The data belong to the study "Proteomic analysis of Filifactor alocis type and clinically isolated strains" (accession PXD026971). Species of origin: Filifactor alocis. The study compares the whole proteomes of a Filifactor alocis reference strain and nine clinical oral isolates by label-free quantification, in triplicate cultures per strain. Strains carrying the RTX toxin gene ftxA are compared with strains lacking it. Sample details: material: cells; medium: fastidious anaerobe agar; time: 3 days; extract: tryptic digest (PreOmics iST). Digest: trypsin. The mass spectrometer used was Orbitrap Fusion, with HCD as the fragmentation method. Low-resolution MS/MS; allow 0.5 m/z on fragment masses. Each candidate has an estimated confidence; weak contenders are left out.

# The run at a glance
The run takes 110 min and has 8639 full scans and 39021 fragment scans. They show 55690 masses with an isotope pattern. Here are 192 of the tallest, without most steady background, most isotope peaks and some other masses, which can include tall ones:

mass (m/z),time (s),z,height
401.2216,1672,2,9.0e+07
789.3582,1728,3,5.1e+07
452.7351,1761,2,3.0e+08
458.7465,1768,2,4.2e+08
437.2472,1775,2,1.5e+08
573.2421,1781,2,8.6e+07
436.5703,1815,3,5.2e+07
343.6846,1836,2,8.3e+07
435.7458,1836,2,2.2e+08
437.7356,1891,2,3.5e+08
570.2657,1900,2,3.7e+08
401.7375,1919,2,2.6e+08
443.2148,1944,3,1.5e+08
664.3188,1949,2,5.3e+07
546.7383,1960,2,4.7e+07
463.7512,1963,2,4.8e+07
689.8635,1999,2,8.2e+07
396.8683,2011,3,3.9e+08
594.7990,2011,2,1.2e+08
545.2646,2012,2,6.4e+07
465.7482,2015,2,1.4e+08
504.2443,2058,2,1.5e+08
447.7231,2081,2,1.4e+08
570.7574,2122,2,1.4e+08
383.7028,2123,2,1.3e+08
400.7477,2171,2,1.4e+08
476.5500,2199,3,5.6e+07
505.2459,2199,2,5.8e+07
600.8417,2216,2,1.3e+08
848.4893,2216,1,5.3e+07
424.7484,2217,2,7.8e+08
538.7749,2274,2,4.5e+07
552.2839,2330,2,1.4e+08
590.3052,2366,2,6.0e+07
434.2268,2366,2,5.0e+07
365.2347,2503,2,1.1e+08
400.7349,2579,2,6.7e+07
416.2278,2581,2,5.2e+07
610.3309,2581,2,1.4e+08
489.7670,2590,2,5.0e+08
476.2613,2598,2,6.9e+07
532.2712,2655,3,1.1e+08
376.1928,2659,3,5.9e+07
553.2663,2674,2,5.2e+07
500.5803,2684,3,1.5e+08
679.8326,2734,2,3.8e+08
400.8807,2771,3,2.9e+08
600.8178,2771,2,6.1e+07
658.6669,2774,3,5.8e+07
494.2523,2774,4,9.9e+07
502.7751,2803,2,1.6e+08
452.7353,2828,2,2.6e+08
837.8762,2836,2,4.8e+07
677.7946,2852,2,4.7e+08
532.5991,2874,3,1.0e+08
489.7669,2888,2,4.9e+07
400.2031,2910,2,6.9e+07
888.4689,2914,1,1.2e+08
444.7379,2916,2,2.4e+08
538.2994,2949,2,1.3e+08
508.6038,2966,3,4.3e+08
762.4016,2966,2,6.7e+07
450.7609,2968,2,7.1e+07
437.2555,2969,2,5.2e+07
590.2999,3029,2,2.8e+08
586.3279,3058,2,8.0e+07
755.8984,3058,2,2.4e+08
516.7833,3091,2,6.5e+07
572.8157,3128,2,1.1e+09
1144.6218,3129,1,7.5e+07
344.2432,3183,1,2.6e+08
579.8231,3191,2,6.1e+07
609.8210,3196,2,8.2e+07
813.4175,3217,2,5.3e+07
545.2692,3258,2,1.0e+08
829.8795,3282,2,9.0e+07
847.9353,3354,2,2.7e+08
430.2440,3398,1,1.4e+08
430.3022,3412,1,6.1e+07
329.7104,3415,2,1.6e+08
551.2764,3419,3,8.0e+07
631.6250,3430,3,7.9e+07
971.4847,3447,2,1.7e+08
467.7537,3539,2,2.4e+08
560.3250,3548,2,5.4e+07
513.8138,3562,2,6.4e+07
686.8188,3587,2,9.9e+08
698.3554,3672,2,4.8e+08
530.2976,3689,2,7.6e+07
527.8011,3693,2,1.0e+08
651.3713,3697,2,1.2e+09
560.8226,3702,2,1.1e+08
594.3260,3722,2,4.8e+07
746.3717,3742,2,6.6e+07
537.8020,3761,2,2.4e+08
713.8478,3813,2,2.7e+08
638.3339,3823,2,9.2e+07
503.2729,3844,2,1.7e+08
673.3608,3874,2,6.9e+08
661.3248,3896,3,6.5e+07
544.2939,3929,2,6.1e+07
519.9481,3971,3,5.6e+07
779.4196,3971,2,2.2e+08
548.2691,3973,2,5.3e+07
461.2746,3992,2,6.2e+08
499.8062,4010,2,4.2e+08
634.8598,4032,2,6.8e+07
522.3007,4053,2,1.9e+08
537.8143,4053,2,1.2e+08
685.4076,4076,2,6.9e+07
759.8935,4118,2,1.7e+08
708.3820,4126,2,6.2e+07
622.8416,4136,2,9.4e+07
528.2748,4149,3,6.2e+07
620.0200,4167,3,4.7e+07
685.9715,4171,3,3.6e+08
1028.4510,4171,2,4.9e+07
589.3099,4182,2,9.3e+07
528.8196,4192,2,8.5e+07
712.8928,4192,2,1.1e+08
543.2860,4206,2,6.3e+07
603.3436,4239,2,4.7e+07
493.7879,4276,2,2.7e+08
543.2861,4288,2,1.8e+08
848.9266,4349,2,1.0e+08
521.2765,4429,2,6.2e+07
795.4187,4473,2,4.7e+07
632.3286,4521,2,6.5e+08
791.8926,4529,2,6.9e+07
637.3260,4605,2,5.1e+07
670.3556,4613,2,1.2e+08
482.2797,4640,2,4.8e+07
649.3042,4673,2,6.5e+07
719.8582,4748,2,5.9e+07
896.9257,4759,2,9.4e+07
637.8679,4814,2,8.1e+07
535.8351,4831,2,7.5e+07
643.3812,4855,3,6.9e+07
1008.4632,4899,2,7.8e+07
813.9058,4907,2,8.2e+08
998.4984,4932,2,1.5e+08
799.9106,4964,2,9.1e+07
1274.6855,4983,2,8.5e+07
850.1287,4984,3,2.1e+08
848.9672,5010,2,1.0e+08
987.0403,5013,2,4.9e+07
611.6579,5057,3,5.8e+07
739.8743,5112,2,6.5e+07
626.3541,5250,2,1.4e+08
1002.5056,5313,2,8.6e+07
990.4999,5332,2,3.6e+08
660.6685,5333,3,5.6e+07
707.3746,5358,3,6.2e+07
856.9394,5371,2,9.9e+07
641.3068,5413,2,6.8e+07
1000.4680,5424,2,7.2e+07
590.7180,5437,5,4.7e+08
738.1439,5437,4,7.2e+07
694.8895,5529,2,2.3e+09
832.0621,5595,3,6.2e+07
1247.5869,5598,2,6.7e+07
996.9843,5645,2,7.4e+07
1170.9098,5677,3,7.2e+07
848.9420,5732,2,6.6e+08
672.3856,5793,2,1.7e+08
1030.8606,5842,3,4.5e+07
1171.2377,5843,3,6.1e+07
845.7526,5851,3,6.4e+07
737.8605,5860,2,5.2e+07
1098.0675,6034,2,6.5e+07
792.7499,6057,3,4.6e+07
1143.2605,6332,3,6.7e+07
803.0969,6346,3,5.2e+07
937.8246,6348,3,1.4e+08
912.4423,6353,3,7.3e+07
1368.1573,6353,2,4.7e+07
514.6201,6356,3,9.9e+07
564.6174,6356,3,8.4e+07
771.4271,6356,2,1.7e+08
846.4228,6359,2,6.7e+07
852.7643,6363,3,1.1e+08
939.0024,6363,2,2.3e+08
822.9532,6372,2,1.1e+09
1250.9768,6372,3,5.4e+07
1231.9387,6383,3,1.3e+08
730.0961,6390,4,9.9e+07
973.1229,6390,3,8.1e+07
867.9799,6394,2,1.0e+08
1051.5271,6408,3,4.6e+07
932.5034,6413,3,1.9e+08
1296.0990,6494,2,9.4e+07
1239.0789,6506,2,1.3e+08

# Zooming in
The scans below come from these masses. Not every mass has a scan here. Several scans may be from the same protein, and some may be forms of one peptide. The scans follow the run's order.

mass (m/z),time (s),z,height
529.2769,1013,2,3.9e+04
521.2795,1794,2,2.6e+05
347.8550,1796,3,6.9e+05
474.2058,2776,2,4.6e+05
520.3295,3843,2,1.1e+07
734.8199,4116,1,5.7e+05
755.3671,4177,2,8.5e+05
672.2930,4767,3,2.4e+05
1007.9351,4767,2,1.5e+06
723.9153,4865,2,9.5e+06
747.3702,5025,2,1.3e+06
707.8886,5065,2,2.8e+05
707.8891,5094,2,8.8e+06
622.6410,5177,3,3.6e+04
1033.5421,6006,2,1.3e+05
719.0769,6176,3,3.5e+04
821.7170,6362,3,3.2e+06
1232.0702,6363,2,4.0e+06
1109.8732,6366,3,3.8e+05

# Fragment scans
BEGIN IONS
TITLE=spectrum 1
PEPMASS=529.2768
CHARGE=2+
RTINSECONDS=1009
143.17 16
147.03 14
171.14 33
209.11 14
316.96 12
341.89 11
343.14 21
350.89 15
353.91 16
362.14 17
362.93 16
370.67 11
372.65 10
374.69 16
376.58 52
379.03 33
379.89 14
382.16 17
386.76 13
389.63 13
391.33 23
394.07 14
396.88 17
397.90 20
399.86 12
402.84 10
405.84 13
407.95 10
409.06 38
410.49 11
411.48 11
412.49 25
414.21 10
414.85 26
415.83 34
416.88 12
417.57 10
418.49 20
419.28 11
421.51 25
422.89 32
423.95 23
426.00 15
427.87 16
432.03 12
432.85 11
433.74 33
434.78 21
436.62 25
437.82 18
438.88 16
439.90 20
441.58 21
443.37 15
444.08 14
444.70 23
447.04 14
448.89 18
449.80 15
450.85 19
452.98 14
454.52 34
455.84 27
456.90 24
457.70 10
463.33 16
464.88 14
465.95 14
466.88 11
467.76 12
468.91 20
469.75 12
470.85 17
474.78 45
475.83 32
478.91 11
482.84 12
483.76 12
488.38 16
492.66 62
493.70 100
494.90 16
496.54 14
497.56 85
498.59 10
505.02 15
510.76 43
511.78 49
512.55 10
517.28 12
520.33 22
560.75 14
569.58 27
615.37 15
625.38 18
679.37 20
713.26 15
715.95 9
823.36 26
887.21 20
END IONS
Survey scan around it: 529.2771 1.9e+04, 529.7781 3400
Match: GIAHM[Oxidation]GIGSAK
P(correct): 90%
From: Cell division protein FtsZ (ftsZ, D6GRV7)
Fragment ions: 147.03 is y1, 362.14 is y4, 679.37 is y7, 409.06 is y8^2, 171.14 is b2, 379.03 is b4, 143.17 is a2, 520.33 is precursor-H2O^2

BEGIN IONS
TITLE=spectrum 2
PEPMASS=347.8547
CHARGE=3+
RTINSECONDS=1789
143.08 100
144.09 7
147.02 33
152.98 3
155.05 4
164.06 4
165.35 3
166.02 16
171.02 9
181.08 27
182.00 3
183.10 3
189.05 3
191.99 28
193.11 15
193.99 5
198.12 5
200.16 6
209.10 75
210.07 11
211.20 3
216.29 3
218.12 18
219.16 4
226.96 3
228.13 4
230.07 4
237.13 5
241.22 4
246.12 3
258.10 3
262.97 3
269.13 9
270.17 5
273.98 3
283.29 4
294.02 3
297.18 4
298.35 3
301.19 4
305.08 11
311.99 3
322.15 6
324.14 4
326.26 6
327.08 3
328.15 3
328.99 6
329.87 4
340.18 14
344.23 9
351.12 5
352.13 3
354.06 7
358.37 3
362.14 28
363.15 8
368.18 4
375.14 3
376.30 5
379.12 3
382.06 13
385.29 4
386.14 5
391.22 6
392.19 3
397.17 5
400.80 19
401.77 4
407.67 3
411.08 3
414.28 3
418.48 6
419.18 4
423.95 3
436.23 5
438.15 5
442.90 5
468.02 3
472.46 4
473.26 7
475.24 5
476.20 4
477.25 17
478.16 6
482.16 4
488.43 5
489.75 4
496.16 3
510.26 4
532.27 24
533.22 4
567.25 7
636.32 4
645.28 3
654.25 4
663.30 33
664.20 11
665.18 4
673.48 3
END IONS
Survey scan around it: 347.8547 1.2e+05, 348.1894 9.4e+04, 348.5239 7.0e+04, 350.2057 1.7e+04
Against scan 1, this peptide measures about 16.00 Da lighter. Recurring here: that scan's b2, b4, y1 and y4. Shifted by that mass, divided by the ion's charge: scan 1's y7 to 663.30, y8^2 to 400.80.
Match: GIAHMGIGSAK
P(correct): 99%
From: Cell division protein FtsZ (ftsZ, D6GRV7)
Fragment ions: 147.02 is y1, 218.12 is y2, 305.08 is y3, 362.14 is y4, 475.24 is y5, 532.27 is y6, 663.30 is y7, 400.80 is y8^2, 171.02 is b2, 379.12 is b4, 510.26 is b5, 567.25 is b6, 344.23 is y4-H2O, 143.08 is a2, 363.15 is y4 13C, 533.22 is y6 13C, 664.20 is y7 13C

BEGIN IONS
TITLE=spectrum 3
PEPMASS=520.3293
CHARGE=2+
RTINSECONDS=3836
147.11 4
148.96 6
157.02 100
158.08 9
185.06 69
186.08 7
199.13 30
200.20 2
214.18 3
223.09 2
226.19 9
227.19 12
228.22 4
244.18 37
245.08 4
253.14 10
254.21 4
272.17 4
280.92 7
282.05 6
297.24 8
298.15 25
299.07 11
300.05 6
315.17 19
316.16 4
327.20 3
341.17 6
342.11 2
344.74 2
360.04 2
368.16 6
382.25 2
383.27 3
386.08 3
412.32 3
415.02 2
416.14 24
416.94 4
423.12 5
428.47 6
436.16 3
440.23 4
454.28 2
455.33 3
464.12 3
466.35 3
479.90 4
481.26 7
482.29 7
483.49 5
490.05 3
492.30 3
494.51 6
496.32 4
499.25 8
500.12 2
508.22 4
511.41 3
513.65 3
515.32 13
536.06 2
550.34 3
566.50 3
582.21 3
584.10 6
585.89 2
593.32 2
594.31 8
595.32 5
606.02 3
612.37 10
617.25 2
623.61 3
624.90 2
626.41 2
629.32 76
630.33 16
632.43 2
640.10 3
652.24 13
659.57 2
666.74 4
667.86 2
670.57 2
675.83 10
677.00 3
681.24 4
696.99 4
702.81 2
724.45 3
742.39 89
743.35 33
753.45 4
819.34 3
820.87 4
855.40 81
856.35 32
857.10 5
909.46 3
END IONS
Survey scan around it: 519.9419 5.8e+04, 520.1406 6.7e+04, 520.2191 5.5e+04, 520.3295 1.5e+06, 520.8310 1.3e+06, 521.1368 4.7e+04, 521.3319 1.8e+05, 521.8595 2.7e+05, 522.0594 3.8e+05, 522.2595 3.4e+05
Match: ALLLNVTAPK
P(correct): 99%
From: Cell division protein FtsZ (ftsZ, D6GRV7)
Fragment ions: 147.11 is y1, 244.18 is y2, 315.17 is y3, 416.14 is y4, 515.32 is y5, 629.32 is y6, 742.39 is y7, 855.40 is y8, 185.06 is b2, 298.15 is b3, 226.19 is y2-H2O, 612.37 is y6-NH3, 508.22 is b5-NH3, 157.02 is a2, 383.27 is a4, 630.33 is y6 13C, 743.35 is y7 13C, 856.35 is y8 13C

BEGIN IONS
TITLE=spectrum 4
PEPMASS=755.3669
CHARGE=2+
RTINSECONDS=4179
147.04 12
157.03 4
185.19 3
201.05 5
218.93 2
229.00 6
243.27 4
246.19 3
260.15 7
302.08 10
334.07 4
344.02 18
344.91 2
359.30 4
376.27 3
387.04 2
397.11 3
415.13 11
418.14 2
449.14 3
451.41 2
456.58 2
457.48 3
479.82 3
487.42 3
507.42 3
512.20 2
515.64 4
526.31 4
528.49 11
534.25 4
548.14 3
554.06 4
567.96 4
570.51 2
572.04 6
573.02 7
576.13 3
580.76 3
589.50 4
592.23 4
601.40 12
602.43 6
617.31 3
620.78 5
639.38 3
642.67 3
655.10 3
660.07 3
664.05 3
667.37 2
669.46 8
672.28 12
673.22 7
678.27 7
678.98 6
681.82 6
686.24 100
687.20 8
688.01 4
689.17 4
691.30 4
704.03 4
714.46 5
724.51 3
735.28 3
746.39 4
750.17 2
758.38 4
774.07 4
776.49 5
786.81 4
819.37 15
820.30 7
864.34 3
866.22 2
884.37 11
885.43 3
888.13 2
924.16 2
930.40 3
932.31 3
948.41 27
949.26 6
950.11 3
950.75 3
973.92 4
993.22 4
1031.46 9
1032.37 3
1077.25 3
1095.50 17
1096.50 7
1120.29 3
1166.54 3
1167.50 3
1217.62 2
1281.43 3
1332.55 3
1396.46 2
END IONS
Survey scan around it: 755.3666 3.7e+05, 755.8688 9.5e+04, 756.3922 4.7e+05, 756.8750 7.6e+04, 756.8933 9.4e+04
Match: LDDAFEM[Oxidation]ANQVLK
P(correct): 99%
From: Cell division protein FtsZ (ftsZ, D6GRV7)
Fragment ions: 147.04 is y1, 260.15 is y2, 359.30 is y3, 601.40 is y5, 672.28 is y6, 819.37 is y7, 948.41 is y8, 1095.50 is y9, 1166.54 is y10, 229.00 is b2, 344.02 is b3, 415.13 is b4, 691.30 is b6, 930.40 is y8-H2O, 397.11 is b4-H2O, 201.05 is a2, 387.04 is a4, 534.25 is a5, 602.43 is y5 13C, 949.26 is y8 13C, 1096.50 is y9 13C

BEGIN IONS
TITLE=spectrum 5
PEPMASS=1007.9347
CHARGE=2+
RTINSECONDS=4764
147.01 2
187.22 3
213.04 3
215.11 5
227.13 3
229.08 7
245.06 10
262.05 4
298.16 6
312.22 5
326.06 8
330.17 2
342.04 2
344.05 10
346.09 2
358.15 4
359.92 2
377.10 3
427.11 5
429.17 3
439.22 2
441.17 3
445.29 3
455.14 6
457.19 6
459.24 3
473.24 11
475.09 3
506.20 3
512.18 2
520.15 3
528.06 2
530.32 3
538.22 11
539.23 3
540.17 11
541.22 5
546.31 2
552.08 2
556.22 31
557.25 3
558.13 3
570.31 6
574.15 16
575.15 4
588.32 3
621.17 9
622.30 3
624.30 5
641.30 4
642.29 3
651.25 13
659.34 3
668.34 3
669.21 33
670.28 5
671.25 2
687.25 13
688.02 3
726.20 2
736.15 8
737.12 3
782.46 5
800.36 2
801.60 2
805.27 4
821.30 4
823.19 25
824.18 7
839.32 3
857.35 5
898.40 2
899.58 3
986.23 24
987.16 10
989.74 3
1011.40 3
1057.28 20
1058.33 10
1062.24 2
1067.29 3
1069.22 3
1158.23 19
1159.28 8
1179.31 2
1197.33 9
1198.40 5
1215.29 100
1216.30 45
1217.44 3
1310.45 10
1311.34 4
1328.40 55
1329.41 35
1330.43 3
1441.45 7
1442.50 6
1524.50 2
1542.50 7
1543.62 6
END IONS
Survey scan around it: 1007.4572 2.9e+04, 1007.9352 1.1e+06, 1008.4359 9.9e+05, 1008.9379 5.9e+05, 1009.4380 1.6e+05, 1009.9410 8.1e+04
Match: EDVETIIGTAYSDDEDDK
P(correct): 99%
From: Cell division protein FtsZ (ftsZ, D6GRV7)
Fragment ions: 147.01 is y1, 262.05 is y2, 377.10 is y3, 506.20 is y4, 621.17 is y5, 736.15 is y6, 823.19 is y7, 986.23 is y8, 1057.28 is y9, 1158.23 is y10, 1215.29 is y11, 1328.40 is y12, 1441.45 is y13, 1542.50 is y14, 344.05 is b3, 473.24 is b4, 574.15 is b5, 687.25 is b6, 800.36 is b7, 857.35 is b8, 805.27 is y7-H2O, 1197.33 is y11-H2O, 1310.45 is y12-H2O, 1524.50 is y14-H2O, 326.06 is b3-H2O, 455.14 is b4-H2O, 556.22 is b5-H2O, 669.21 is b6-H2O, 839.32 is b8-H2O, 1011.40 is b10-H2O, 245.06 is b2 or y2-NH3, 557.25 is b5-H2O 13C, 575.15 is b5 13C, 622.30 is y5 13C, 670.28 is b6-H2O 13C, 737.12 is y6 13C, 824.18 is y7 13C, 987.16 is y8 13C, 1058.33 is y9 13C, 1159.28 is y10 13C, 1216.30 is y11 13C, 1329.41 is y12 13C, 1442.50 is y13 13C, 1543.62 is y14 13C

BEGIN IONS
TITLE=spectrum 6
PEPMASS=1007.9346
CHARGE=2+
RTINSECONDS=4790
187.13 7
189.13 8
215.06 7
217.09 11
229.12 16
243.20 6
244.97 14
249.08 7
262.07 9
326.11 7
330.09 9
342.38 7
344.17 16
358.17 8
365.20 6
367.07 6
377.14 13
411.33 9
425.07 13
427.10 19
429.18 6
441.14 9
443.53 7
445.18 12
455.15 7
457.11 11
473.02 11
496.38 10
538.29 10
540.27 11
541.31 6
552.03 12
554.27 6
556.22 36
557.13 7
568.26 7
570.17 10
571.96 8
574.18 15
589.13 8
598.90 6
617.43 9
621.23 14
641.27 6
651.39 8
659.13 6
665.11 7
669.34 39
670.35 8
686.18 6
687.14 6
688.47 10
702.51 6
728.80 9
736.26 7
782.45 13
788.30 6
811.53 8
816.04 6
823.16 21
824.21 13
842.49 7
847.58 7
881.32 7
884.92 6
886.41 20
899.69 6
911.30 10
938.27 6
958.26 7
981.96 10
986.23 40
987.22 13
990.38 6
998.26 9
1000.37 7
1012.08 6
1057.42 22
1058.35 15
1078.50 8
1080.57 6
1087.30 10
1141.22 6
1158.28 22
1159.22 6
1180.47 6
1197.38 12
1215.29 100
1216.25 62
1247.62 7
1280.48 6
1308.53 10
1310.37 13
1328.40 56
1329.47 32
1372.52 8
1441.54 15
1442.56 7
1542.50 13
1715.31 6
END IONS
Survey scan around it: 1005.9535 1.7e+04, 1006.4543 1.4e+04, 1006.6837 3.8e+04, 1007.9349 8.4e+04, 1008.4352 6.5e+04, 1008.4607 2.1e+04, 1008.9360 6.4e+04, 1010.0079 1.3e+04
Same precursor as scan 5 and at about the same time. Shared peaks include scan 5's y7, y8, y9, y10, y11, y12, y13 and y14.
Match: EDVETIIGTAYSDDEDDK
P(correct): 99%
From: Cell division protein FtsZ (ftsZ, D6GRV7)
Fragment ions: 262.07 is y2, 377.14 is y3, 621.23 is y5, 736.26 is y6, 823.16 is y7, 986.23 is y8, 1057.42 is y9, 1158.28 is y10, 1215.29 is y11, 1328.40 is y12, 1441.54 is y13, 1542.50 is y14, 244.97 is b2, 344.17 is b3, 473.02 is b4, 574.18 is b5, 687.14 is b6, 958.26 is b9, 1141.22 is y10-NH3, 1197.38 is y11-H2O, 1310.37 is y12-H2O, 326.11 is b3-H2O, 455.15 is b4-H2O, 556.22 is b5-H2O, 669.34 is b6-H2O, 782.45 is b7-H2O, 217.09 is a2, 445.18 is a4, 659.13 is a6, 557.13 is b5-H2O 13C, 670.35 is b6-H2O 13C, 824.21 is y7 13C, 987.22 is y8 13C, 1058.35 is y9 13C, 1159.22 is y10 13C, 1216.25 is y11 13C, 1329.47 is y12 13C, 1442.56 is y13 13C

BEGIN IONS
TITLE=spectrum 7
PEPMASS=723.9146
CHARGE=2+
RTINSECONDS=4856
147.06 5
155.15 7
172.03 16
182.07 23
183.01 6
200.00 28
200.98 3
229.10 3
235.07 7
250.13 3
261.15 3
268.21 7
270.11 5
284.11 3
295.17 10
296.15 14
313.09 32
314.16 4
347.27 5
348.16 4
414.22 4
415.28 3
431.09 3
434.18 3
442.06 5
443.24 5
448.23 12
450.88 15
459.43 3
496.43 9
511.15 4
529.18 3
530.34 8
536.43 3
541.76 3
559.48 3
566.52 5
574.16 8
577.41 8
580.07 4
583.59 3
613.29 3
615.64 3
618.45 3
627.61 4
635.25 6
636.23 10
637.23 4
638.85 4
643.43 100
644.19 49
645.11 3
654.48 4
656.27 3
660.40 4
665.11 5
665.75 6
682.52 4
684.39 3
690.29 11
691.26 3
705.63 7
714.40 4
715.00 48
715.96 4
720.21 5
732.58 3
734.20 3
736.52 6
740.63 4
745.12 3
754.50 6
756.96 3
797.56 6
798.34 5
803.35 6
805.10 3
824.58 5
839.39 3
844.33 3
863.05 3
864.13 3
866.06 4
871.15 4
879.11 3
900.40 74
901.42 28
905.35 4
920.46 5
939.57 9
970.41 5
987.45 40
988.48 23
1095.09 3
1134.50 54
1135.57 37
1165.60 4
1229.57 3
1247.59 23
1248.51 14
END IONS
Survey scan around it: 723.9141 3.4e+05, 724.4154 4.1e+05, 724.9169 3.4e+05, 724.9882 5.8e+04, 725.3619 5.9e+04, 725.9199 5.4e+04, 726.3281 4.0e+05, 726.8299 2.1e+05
Match: QAIFSPLLETTVK
P(correct): 99%
From: Cell division protein FtsZ (ftsZ, D6GRV7)
Fragment ions: 147.06 is y1, 448.23 is y4, 690.29 is y6, 803.35 is y7, 900.40 is y8, 450.88 is y8^2, 987.45 is y9, 1134.50 is y10, 1247.59 is y11, 200.00 is b2, 313.09 is b3, 229.10 is y2-NH3, 970.41 is y9-NH3, 1229.57 is y11-H2O, 182.07 is b2-H2O, 295.17 is b3-H2O, 296.15 is b3-NH3, 529.18 is b5-H2O, 172.03 is a2, 715.00 is precursor-H2O^2, 691.26 is y6 13C, 901.42 is y8 13C, 988.48 is y9 13C, 1135.57 is y10 13C, 1248.51 is y11 13C

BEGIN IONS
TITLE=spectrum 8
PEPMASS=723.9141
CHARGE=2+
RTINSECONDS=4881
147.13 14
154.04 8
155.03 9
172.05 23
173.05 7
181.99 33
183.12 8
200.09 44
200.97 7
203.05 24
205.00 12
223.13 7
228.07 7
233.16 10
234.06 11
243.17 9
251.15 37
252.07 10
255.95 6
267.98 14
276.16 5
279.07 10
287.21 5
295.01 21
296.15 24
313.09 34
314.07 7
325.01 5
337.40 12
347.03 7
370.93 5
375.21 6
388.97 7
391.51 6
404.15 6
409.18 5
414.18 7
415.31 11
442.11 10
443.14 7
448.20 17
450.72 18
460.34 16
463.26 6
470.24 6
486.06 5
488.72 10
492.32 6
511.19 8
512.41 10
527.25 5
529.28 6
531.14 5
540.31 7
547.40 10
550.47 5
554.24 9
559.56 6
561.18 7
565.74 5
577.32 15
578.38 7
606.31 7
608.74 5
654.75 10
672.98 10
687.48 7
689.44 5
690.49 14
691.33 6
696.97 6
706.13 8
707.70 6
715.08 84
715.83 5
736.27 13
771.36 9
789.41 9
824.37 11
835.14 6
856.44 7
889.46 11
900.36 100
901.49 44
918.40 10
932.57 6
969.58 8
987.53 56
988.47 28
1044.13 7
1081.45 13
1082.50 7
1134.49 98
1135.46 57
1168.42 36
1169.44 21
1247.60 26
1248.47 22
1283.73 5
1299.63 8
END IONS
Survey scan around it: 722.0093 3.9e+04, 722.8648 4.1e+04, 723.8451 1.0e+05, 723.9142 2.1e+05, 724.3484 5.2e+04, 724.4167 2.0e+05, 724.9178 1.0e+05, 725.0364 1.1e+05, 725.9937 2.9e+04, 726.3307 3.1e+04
Same precursor as scan 7 and at about the same time. Shared peaks include scan 7's y1, y4, y6, y8, y8^2, y9, y10 and y11.
Match: QAIFSPLLETTVK
P(correct): 99%
From: Cell division protein FtsZ (ftsZ, D6GRV7)
Fragment ions: 147.13 is y1, 347.03 is y3, 448.20 is y4, 577.32 is y5, 690.49 is y6, 900.36 is y8, 450.72 is y8^2, 987.53 is y9, 1134.49 is y10, 1247.60 is y11, 200.09 is b2, 313.09 is b3, 460.34 is b4, 547.40 is b5, 228.07 is y2-H2O, 969.58 is y9-H2O, 181.99 is b2-H2O, 295.01 is b3-H2O, 296.15 is b3-NH3, 442.11 is b4-H2O, 529.28 is b5-H2O, 1283.73 is b12-NH3, 172.05 is a2, 715.08 is precursor-H2O^2, 578.38 is y5 13C, 691.33 is y6 13C, 901.49 is y8 13C, 988.47 is y9 13C, 1135.46 is y10 13C, 1248.47 is y11 13C

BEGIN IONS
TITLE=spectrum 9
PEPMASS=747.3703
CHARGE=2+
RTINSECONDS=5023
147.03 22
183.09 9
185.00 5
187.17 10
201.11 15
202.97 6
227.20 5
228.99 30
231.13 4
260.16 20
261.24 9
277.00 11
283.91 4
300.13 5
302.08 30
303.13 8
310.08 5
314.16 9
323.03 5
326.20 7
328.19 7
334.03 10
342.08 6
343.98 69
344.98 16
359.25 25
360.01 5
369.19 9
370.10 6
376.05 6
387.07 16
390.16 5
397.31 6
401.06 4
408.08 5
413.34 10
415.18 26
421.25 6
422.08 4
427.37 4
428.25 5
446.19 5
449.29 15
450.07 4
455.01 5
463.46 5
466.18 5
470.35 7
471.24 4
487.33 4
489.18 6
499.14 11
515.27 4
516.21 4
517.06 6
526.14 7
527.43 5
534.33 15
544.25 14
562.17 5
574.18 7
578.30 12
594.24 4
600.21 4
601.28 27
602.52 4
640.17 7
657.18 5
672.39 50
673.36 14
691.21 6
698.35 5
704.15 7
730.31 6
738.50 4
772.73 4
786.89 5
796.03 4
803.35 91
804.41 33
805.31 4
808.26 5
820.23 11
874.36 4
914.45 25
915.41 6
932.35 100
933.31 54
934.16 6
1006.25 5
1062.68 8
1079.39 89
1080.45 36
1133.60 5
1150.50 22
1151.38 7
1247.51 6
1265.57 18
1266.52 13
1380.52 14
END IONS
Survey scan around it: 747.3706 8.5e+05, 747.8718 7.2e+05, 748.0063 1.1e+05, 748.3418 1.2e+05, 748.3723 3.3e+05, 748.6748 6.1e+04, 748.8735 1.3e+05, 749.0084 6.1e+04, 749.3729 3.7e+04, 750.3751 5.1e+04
Against scan 4, this peptide measures about 15.99 Da lighter. Shared peaks include scan 4's b3, b4, b6, y1, y2, y3, y5 and y6. Moved by the same mass: that scan's y7 to 803.35, y8 to 932.35, y9 to 1079.39, y10 to 1150.50.
Match: LDDAFEMANQVLK
P(correct): 99%
From: Cell division protein FtsZ (ftsZ, D6GRV7)
Fragment ions: 147.03 is y1, 260.16 is y2, 359.25 is y3, 487.33 is y4, 601.28 is y5, 672.39 is y6, 803.35 is y7, 932.35 is y8, 1079.39 is y9, 1150.50 is y10, 1265.57 is y11, 1380.52 is y12, 228.99 is b2, 343.98 is b3, 415.18 is b4, 562.17 is b5, 691.21 is b6, 342.08 is y3-NH3, 914.45 is y8-H2O, 1247.51 is y11-H2O, 326.20 is b3-H2O, 544.25 is b5-H2O, 201.11 is a2, 387.07 is a4, 673.36 is y6 13C, 804.41 is y7 13C, 933.31 is y8 13C, 1080.45 is y9 13C, 1151.38 is y10 13C, 1266.52 is y11 13C

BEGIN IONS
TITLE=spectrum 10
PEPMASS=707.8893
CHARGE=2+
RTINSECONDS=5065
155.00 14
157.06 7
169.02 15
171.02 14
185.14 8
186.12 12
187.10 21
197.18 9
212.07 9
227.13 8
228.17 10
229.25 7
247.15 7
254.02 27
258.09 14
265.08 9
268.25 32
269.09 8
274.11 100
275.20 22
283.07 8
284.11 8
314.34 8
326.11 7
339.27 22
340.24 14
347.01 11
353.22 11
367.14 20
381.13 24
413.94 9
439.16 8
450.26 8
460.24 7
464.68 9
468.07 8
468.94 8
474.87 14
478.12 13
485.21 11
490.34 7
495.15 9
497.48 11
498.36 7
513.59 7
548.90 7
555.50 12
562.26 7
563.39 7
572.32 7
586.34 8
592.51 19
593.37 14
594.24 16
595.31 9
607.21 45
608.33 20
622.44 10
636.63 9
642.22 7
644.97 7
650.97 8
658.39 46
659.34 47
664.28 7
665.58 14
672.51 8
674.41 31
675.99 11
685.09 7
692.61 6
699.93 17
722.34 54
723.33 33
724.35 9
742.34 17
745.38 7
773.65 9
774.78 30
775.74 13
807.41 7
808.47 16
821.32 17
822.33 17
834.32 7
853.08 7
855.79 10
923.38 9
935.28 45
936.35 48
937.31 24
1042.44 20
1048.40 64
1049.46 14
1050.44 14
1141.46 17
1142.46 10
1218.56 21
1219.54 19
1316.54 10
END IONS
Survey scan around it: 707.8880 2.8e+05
Match: VPGIINVDFADVR
P(correct): 99%
From: Cell division protein FtsZ (ftsZ, D6GRV7)
Fragment ions: 274.11 is y2, 460.24 is y4, 607.21 is y5, 722.34 is y6, 821.32 is y7, 935.28 is y8, 1048.40 is y9, 1218.56 is y11, 658.39 is y12^2, 197.18 is b2, 254.02 is b3, 367.14 is b4, 594.24 is b6, 808.47 is b8, 1141.46 is b11, 157.06 is y1-H2O, 572.32 is y10-H2O^2, 169.02 is a2, 608.33 is y5 13C, 723.33 is y6 13C, 1049.46 is y9 13C, 1142.46 is b11 13C, 1219.54 is y11 13C

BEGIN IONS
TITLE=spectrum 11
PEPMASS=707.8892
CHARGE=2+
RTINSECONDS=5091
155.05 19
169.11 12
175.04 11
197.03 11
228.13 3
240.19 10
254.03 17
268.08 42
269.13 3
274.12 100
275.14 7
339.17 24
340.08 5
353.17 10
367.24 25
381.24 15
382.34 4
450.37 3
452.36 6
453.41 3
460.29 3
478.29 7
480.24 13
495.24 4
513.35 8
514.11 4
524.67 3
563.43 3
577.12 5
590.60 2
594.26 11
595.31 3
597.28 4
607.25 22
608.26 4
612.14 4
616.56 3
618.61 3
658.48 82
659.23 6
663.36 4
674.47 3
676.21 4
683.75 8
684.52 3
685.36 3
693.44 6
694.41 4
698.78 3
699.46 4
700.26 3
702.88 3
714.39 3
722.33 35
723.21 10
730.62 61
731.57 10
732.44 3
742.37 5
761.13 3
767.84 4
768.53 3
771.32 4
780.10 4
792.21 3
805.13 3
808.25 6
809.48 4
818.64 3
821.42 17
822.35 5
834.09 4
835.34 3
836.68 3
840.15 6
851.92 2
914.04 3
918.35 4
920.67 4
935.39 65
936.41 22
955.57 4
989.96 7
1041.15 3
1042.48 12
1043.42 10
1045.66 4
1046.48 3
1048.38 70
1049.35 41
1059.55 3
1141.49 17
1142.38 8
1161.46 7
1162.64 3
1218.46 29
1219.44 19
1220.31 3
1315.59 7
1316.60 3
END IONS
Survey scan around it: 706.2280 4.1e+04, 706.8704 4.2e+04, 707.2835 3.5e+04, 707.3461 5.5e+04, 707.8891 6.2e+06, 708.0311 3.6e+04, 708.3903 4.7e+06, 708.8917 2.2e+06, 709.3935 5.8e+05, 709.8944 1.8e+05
The same precursor as scan 10 and at about the same time. The peaks in common include scan 10's y4, y5, y6, y7, y8, y9, y11 and y12^2.
Match: VPGIINVDFADVR
P(correct): 99%
From: Cell division protein FtsZ (ftsZ, D6GRV7)
Fragment ions: 175.04 is y1, 274.12 is y2, 460.29 is y4, 607.25 is y5, 722.33 is y6, 821.42 is y7, 935.39 is y8, 1048.38 is y9, 524.67 is y9^2, 1161.46 is y10, 1218.46 is y11, 1315.59 is y12, 658.48 is y12^2, 197.03 is b2, 254.03 is b3, 367.24 is b4, 480.24 is b5, 594.26 is b6, 693.44 is b7, 955.57 is b9, 1141.49 is b11, 918.35 is y8-NH3, 169.11 is a2, 339.17 is a4, 595.31 is b6 13C, 608.26 is y5 13C, 723.21 is y6 13C, 822.35 is y7 13C, 936.41 is y8 13C, 1049.35 is y9 13C, 1142.38 is b11 13C, 1162.64 is y10 13C, 1219.44 is y11 13C, 1316.60 is y12 13C

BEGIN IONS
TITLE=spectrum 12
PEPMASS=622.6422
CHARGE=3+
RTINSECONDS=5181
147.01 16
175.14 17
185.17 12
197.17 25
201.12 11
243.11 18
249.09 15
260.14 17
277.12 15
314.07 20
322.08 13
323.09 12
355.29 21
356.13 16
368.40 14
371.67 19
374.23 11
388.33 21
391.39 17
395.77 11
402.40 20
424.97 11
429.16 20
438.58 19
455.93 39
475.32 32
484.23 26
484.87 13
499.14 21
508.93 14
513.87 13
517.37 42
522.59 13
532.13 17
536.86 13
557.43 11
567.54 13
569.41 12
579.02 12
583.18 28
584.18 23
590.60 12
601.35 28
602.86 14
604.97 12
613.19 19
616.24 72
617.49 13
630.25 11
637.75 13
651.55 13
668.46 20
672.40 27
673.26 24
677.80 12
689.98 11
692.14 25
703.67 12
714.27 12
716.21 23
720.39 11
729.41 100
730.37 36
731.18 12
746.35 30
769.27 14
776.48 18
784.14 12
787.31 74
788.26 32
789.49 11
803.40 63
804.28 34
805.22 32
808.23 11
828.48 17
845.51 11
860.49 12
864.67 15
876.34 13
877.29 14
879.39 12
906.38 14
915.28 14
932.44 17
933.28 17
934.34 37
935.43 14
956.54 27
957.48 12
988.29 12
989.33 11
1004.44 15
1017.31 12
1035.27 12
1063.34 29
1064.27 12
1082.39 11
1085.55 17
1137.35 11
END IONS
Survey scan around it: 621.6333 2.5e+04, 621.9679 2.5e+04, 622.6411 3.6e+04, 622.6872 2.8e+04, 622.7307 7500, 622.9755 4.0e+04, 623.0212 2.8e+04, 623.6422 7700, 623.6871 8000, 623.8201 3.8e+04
Relative to scan 9, the neutral mass is about 372.18 Da heavier. The peaks in common include that scan's y1, y2, y5, y6, y7 and y8. Shifted by that mass: that scan's b3 to 716.21 (b6 here), b4 to 787.31 (b7 here), b5 to 934.34 (b8 here), b6 to 1063.34 (b9 here).
Match: DTRLDDAFEMANQVLK
P(correct): 99%
From: Cell division protein FtsZ (ftsZ, D6GRV7)
Fragment ions: 147.01 is y1, 260.14 is y2, 601.35 is y5, 672.40 is y6, 803.40 is y7, 932.44 is y8, 716.21 is b6, 787.31 is b7, 934.34 is b8, 1063.34 is b9, 860.49 is b15^2, 243.11 is y2-NH3, 769.27 is b7-H2O, 788.26 is b7 13C, 804.28 is y7 13C, 935.43 is b8 13C, 1064.27 is b9 13C

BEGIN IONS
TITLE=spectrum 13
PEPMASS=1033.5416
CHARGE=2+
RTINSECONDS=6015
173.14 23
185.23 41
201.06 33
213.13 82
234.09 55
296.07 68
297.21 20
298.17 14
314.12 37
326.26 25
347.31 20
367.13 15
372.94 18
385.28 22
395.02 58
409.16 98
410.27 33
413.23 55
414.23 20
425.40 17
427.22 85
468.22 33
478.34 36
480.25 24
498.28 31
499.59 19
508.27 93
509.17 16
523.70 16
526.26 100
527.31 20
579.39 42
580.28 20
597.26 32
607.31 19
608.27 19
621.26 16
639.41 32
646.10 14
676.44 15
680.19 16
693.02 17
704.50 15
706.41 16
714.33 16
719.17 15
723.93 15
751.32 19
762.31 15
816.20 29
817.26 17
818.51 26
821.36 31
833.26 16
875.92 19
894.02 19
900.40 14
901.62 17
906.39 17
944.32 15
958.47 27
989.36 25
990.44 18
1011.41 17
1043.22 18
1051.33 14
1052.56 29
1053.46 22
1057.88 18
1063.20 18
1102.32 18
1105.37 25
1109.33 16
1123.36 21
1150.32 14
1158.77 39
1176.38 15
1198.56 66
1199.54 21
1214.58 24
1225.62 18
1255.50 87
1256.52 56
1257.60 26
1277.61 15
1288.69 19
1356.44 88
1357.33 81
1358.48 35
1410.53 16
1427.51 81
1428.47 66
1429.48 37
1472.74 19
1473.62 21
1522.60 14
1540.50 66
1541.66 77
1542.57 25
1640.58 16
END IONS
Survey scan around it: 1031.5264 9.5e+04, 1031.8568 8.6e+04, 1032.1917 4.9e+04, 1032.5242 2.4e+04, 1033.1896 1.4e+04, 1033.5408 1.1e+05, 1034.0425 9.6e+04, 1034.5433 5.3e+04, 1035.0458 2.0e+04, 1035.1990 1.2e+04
Match: IVITVIATGFDDDVEMISK
P(correct): 99%
From: Cell division protein FtsZ (ftsZ, D6GRV7)
Fragment ions: 234.09 is y2, 347.31 is y3, 478.34 is y4, 607.31 is y5, 706.41 is y6, 821.36 is y7, 1051.33 is y9, 1198.56 is y10, 1255.50 is y11, 1356.44 is y12, 1427.51 is y13, 714.33 is y13^2, 1540.50 is y14, 213.13 is b2, 326.26 is b3, 427.22 is b4, 526.26 is b5, 639.41 is b6, 1410.53 is y13-NH3, 1522.60 is y14-H2O, 409.16 is b4-H2O, 508.27 is b5-H2O, 621.26 is b6-H2O, 185.23 is a2, 498.28 is a5, 410.27 is b4-H2O 13C, 509.17 is b5-H2O 13C, 527.31 is b5 13C, 1199.54 is y10 13C, 1256.52 is y11 13C, 1357.33 is y12 13C, 1428.47 is y13 13C, 1541.66 is y14 13C

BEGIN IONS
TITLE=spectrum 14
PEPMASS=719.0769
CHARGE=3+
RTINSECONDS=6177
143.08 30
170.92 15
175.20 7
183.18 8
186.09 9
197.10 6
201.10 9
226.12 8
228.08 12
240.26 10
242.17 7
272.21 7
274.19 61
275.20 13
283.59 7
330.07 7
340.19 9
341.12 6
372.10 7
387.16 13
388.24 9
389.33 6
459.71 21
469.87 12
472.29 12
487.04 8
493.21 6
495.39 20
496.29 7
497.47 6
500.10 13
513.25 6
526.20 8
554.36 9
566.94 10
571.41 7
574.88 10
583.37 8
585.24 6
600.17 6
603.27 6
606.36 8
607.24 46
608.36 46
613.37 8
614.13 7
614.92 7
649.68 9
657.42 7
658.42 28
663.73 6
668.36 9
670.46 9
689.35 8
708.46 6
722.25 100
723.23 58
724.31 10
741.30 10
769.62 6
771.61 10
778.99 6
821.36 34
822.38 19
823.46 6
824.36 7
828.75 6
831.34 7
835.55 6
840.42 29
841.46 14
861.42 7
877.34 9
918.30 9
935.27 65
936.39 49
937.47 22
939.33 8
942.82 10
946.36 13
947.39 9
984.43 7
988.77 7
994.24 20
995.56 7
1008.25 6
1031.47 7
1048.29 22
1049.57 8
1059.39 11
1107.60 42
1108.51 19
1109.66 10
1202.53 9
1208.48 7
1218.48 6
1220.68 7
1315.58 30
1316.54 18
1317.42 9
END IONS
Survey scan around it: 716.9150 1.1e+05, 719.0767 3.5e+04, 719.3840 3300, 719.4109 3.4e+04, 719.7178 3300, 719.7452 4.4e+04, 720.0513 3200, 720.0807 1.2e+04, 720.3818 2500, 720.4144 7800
Against scan 10, this peptide measures about 740.44 Da heavier. Recurring here: that scan's y2, y5, y6, y7, y8, y11 and y12^2. Shifted by that mass: scan 10's b4 to 1107.60 (b11 here).
Match: GITDIIKVPGIINVDFADVR
P(correct): 99%
From: Cell division protein FtsZ (ftsZ, D6GRV7)
Fragment ions: 274.19 is y2, 607.24 is y5, 722.25 is y6, 821.36 is y7, 935.27 is y8, 1218.48 is y11, 1315.58 is y12, 658.42 is y12^2, 942.82 is y17^2, 1049.57 is y19^2, 170.92 is b2, 272.21 is b3, 387.16 is b4, 500.10 is b5, 613.37 is b6, 741.30 is b7, 840.42 is b8, 1107.60 is b11, 554.36 is b11^2, 1220.68 is b12, 668.36 is b13^2, 372.10 is y3-NH3, 918.30 is y8-NH3, 1031.47 is y9-NH3, 143.08 is a2, 585.24 is a6, 723.23 is y6 13C, 841.46 is b8 13C, 936.39 is y8 13C, 1108.51 is b11 13C, 1316.54 is y12 13C

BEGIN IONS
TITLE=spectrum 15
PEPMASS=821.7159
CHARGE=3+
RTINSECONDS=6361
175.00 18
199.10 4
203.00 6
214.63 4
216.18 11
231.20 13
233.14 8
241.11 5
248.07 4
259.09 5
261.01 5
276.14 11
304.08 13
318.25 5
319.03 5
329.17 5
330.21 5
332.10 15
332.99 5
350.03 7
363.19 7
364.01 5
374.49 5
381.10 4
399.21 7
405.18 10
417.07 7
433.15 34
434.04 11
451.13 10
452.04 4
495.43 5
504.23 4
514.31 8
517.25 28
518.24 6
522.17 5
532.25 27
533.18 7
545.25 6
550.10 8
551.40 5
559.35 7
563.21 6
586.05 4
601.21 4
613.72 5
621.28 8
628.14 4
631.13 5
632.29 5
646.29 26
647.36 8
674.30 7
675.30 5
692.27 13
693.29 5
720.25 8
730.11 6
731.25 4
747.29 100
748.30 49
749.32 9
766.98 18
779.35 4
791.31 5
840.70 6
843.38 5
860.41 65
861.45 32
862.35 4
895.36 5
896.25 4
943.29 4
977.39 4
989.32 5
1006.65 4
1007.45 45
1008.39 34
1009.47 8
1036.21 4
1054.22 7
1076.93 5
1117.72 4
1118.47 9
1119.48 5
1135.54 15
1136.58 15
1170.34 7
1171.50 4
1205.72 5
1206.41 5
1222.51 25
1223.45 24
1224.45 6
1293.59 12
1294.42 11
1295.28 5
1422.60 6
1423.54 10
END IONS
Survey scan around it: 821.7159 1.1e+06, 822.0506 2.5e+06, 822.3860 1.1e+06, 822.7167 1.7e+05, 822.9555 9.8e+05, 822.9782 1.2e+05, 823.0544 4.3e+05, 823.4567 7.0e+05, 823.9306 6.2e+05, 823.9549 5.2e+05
Match: DSFTVSEFQEASQFITENVER
P(correct): 99%
From: Cell division protein FtsZ (ftsZ, D6GRV7)
Fragment ions: 304.08 is y2, 517.25 is y4, 259.09 is y4^2, 646.29 is y5, 747.29 is y6, 860.41 is y7, 1007.45 is y8, 504.23 is y8^2, 1135.54 is y9, 1222.51 is y10, 1293.59 is y11, 1422.60 is y12, 203.00 is b2, 350.03 is b3, 451.13 is b4, 550.10 is b5, 1170.34 is b10, 621.28 is b11^2, 843.38 is y7-NH3, 1118.47 is y9-NH3, 766.98 is y13-H2O^2, 332.10 is b3-H2O, 433.15 is b4-H2O, 532.25 is b5-H2O, 895.36 is b8-H2O, 175.00 is y1 or a2, 434.04 is b4-H2O 13C, 452.04 is b4 13C, 518.24 is y4 13C, 533.18 is b5-H2O 13C, 748.30 is y6 13C, 861.45 is y7 13C, 1008.39 is y8 13C, 1119.48 is y9-NH3 13C, 1171.50 is b10 13C, 1223.45 is y10 13C, 1294.42 is y11 13C

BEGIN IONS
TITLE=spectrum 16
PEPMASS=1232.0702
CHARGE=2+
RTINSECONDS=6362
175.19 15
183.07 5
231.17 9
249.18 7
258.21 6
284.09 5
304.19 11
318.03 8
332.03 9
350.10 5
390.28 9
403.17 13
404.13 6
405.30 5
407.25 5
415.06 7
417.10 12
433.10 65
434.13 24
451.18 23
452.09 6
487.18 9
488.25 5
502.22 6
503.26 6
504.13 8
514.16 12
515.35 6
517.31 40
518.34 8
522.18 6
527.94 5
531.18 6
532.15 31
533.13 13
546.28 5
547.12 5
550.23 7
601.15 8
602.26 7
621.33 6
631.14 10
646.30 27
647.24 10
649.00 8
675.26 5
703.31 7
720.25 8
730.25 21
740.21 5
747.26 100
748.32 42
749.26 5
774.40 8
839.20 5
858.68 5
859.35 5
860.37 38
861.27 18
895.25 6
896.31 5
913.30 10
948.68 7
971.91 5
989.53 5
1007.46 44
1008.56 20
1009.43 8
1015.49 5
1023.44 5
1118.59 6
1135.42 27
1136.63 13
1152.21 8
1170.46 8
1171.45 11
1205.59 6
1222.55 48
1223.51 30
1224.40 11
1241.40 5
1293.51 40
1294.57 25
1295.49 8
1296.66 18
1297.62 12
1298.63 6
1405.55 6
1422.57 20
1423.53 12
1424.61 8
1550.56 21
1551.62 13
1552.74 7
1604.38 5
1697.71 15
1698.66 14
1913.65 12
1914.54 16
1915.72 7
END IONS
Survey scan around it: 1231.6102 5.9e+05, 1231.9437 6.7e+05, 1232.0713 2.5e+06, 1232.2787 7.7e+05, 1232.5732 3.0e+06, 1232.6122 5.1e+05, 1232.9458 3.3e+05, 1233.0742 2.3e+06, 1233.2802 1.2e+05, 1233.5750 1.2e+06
Same neutral mass as scan 15, at another charge and at about the same time. Shared peaks include that scan's y5, y6, y7, y8, y9, y10, y11 and y12.
Match: DSFTVSEFQEASQFITENVER
P(correct): 99%
From: Cell division protein FtsZ (ftsZ, D6GRV7)
Fragment ions: 175.19 is y1, 304.19 is y2, 403.17 is y3, 517.31 is y4, 646.30 is y5, 747.26 is y6, 860.37 is y7, 1007.46 is y8, 1135.42 is y9, 1222.55 is y10, 1293.51 is y11, 1422.57 is y12, 1550.56 is y13, 1697.71 is y14, 1913.65 is y16, 350.10 is b3, 451.18 is b4, 550.23 is b5, 913.30 is b8, 1170.46 is b10, 1241.40 is b11, 730.25 is y6-NH3, 989.53 is y8-H2O, 1118.59 is y9-NH3, 1205.59 is y10-NH3, 1405.55 is y12-NH3, 332.03 is b3-H2O, 433.10 is b4-H2O, 532.15 is b5-H2O, 895.25 is b8-H2O, 1023.44 is b9-H2O, 1152.21 is b10-H2O, 522.18 is a5, 434.13 is b4-H2O 13C, 452.09 is b4 13C, 518.34 is y4 13C, 533.13 is b5-H2O 13C, 647.24 is y5 13C, 748.32 is y6 13C, 861.27 is y7 13C, 1008.56 is y8 13C, 1294.57 is y11 13C, 1423.53 is y12 13C, 1551.62 is y13 13C, 1914.54 is y16 13C

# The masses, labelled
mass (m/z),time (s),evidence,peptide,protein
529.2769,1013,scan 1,GIAHM[Oxidation]GIGSAK,ftsZ
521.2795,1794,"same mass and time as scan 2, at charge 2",GIAHMGIGSAK,ftsZ
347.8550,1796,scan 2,GIAHMGIGSAK,ftsZ
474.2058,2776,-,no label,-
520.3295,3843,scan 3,ALLLNVTAPK,ftsZ
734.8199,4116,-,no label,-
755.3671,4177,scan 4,LDDAFEM[Oxidation]ANQVLK,ftsZ
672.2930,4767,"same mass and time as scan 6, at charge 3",EDVETIIGTAYSDDEDDK,ftsZ
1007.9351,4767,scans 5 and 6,EDVETIIGTAYSDDEDDK,ftsZ
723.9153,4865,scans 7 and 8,QAIFSPLLETTVK,ftsZ
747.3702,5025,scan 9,LDDAFEMANQVLK,ftsZ
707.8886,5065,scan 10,VPGIINVDFADVR,ftsZ
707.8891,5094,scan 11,VPGIINVDFADVR,ftsZ
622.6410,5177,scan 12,DTRLDDAFEMANQVLK,ftsZ
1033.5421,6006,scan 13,IVITVIATGFDDDVEMISK,ftsZ
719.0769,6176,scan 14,GITDIIKVPGIINVDFADVR,ftsZ
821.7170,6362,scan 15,DSFTVSEFQEASQFITENVER,ftsZ
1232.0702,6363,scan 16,DSFTVSEFQEASQFITENVER,ftsZ
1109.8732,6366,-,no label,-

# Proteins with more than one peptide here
- Scans 1, 2, 3, 4, 5, 6, 7, 8, 9, 10, 11, 12, 13, 14, 15 and 16: 10 peptides of Cell division protein FtsZ (ftsZ, D6GRV7). These scans cover residues 177-192, 197-216, 223-233, 244-256 and 260-327 of its 364 residues.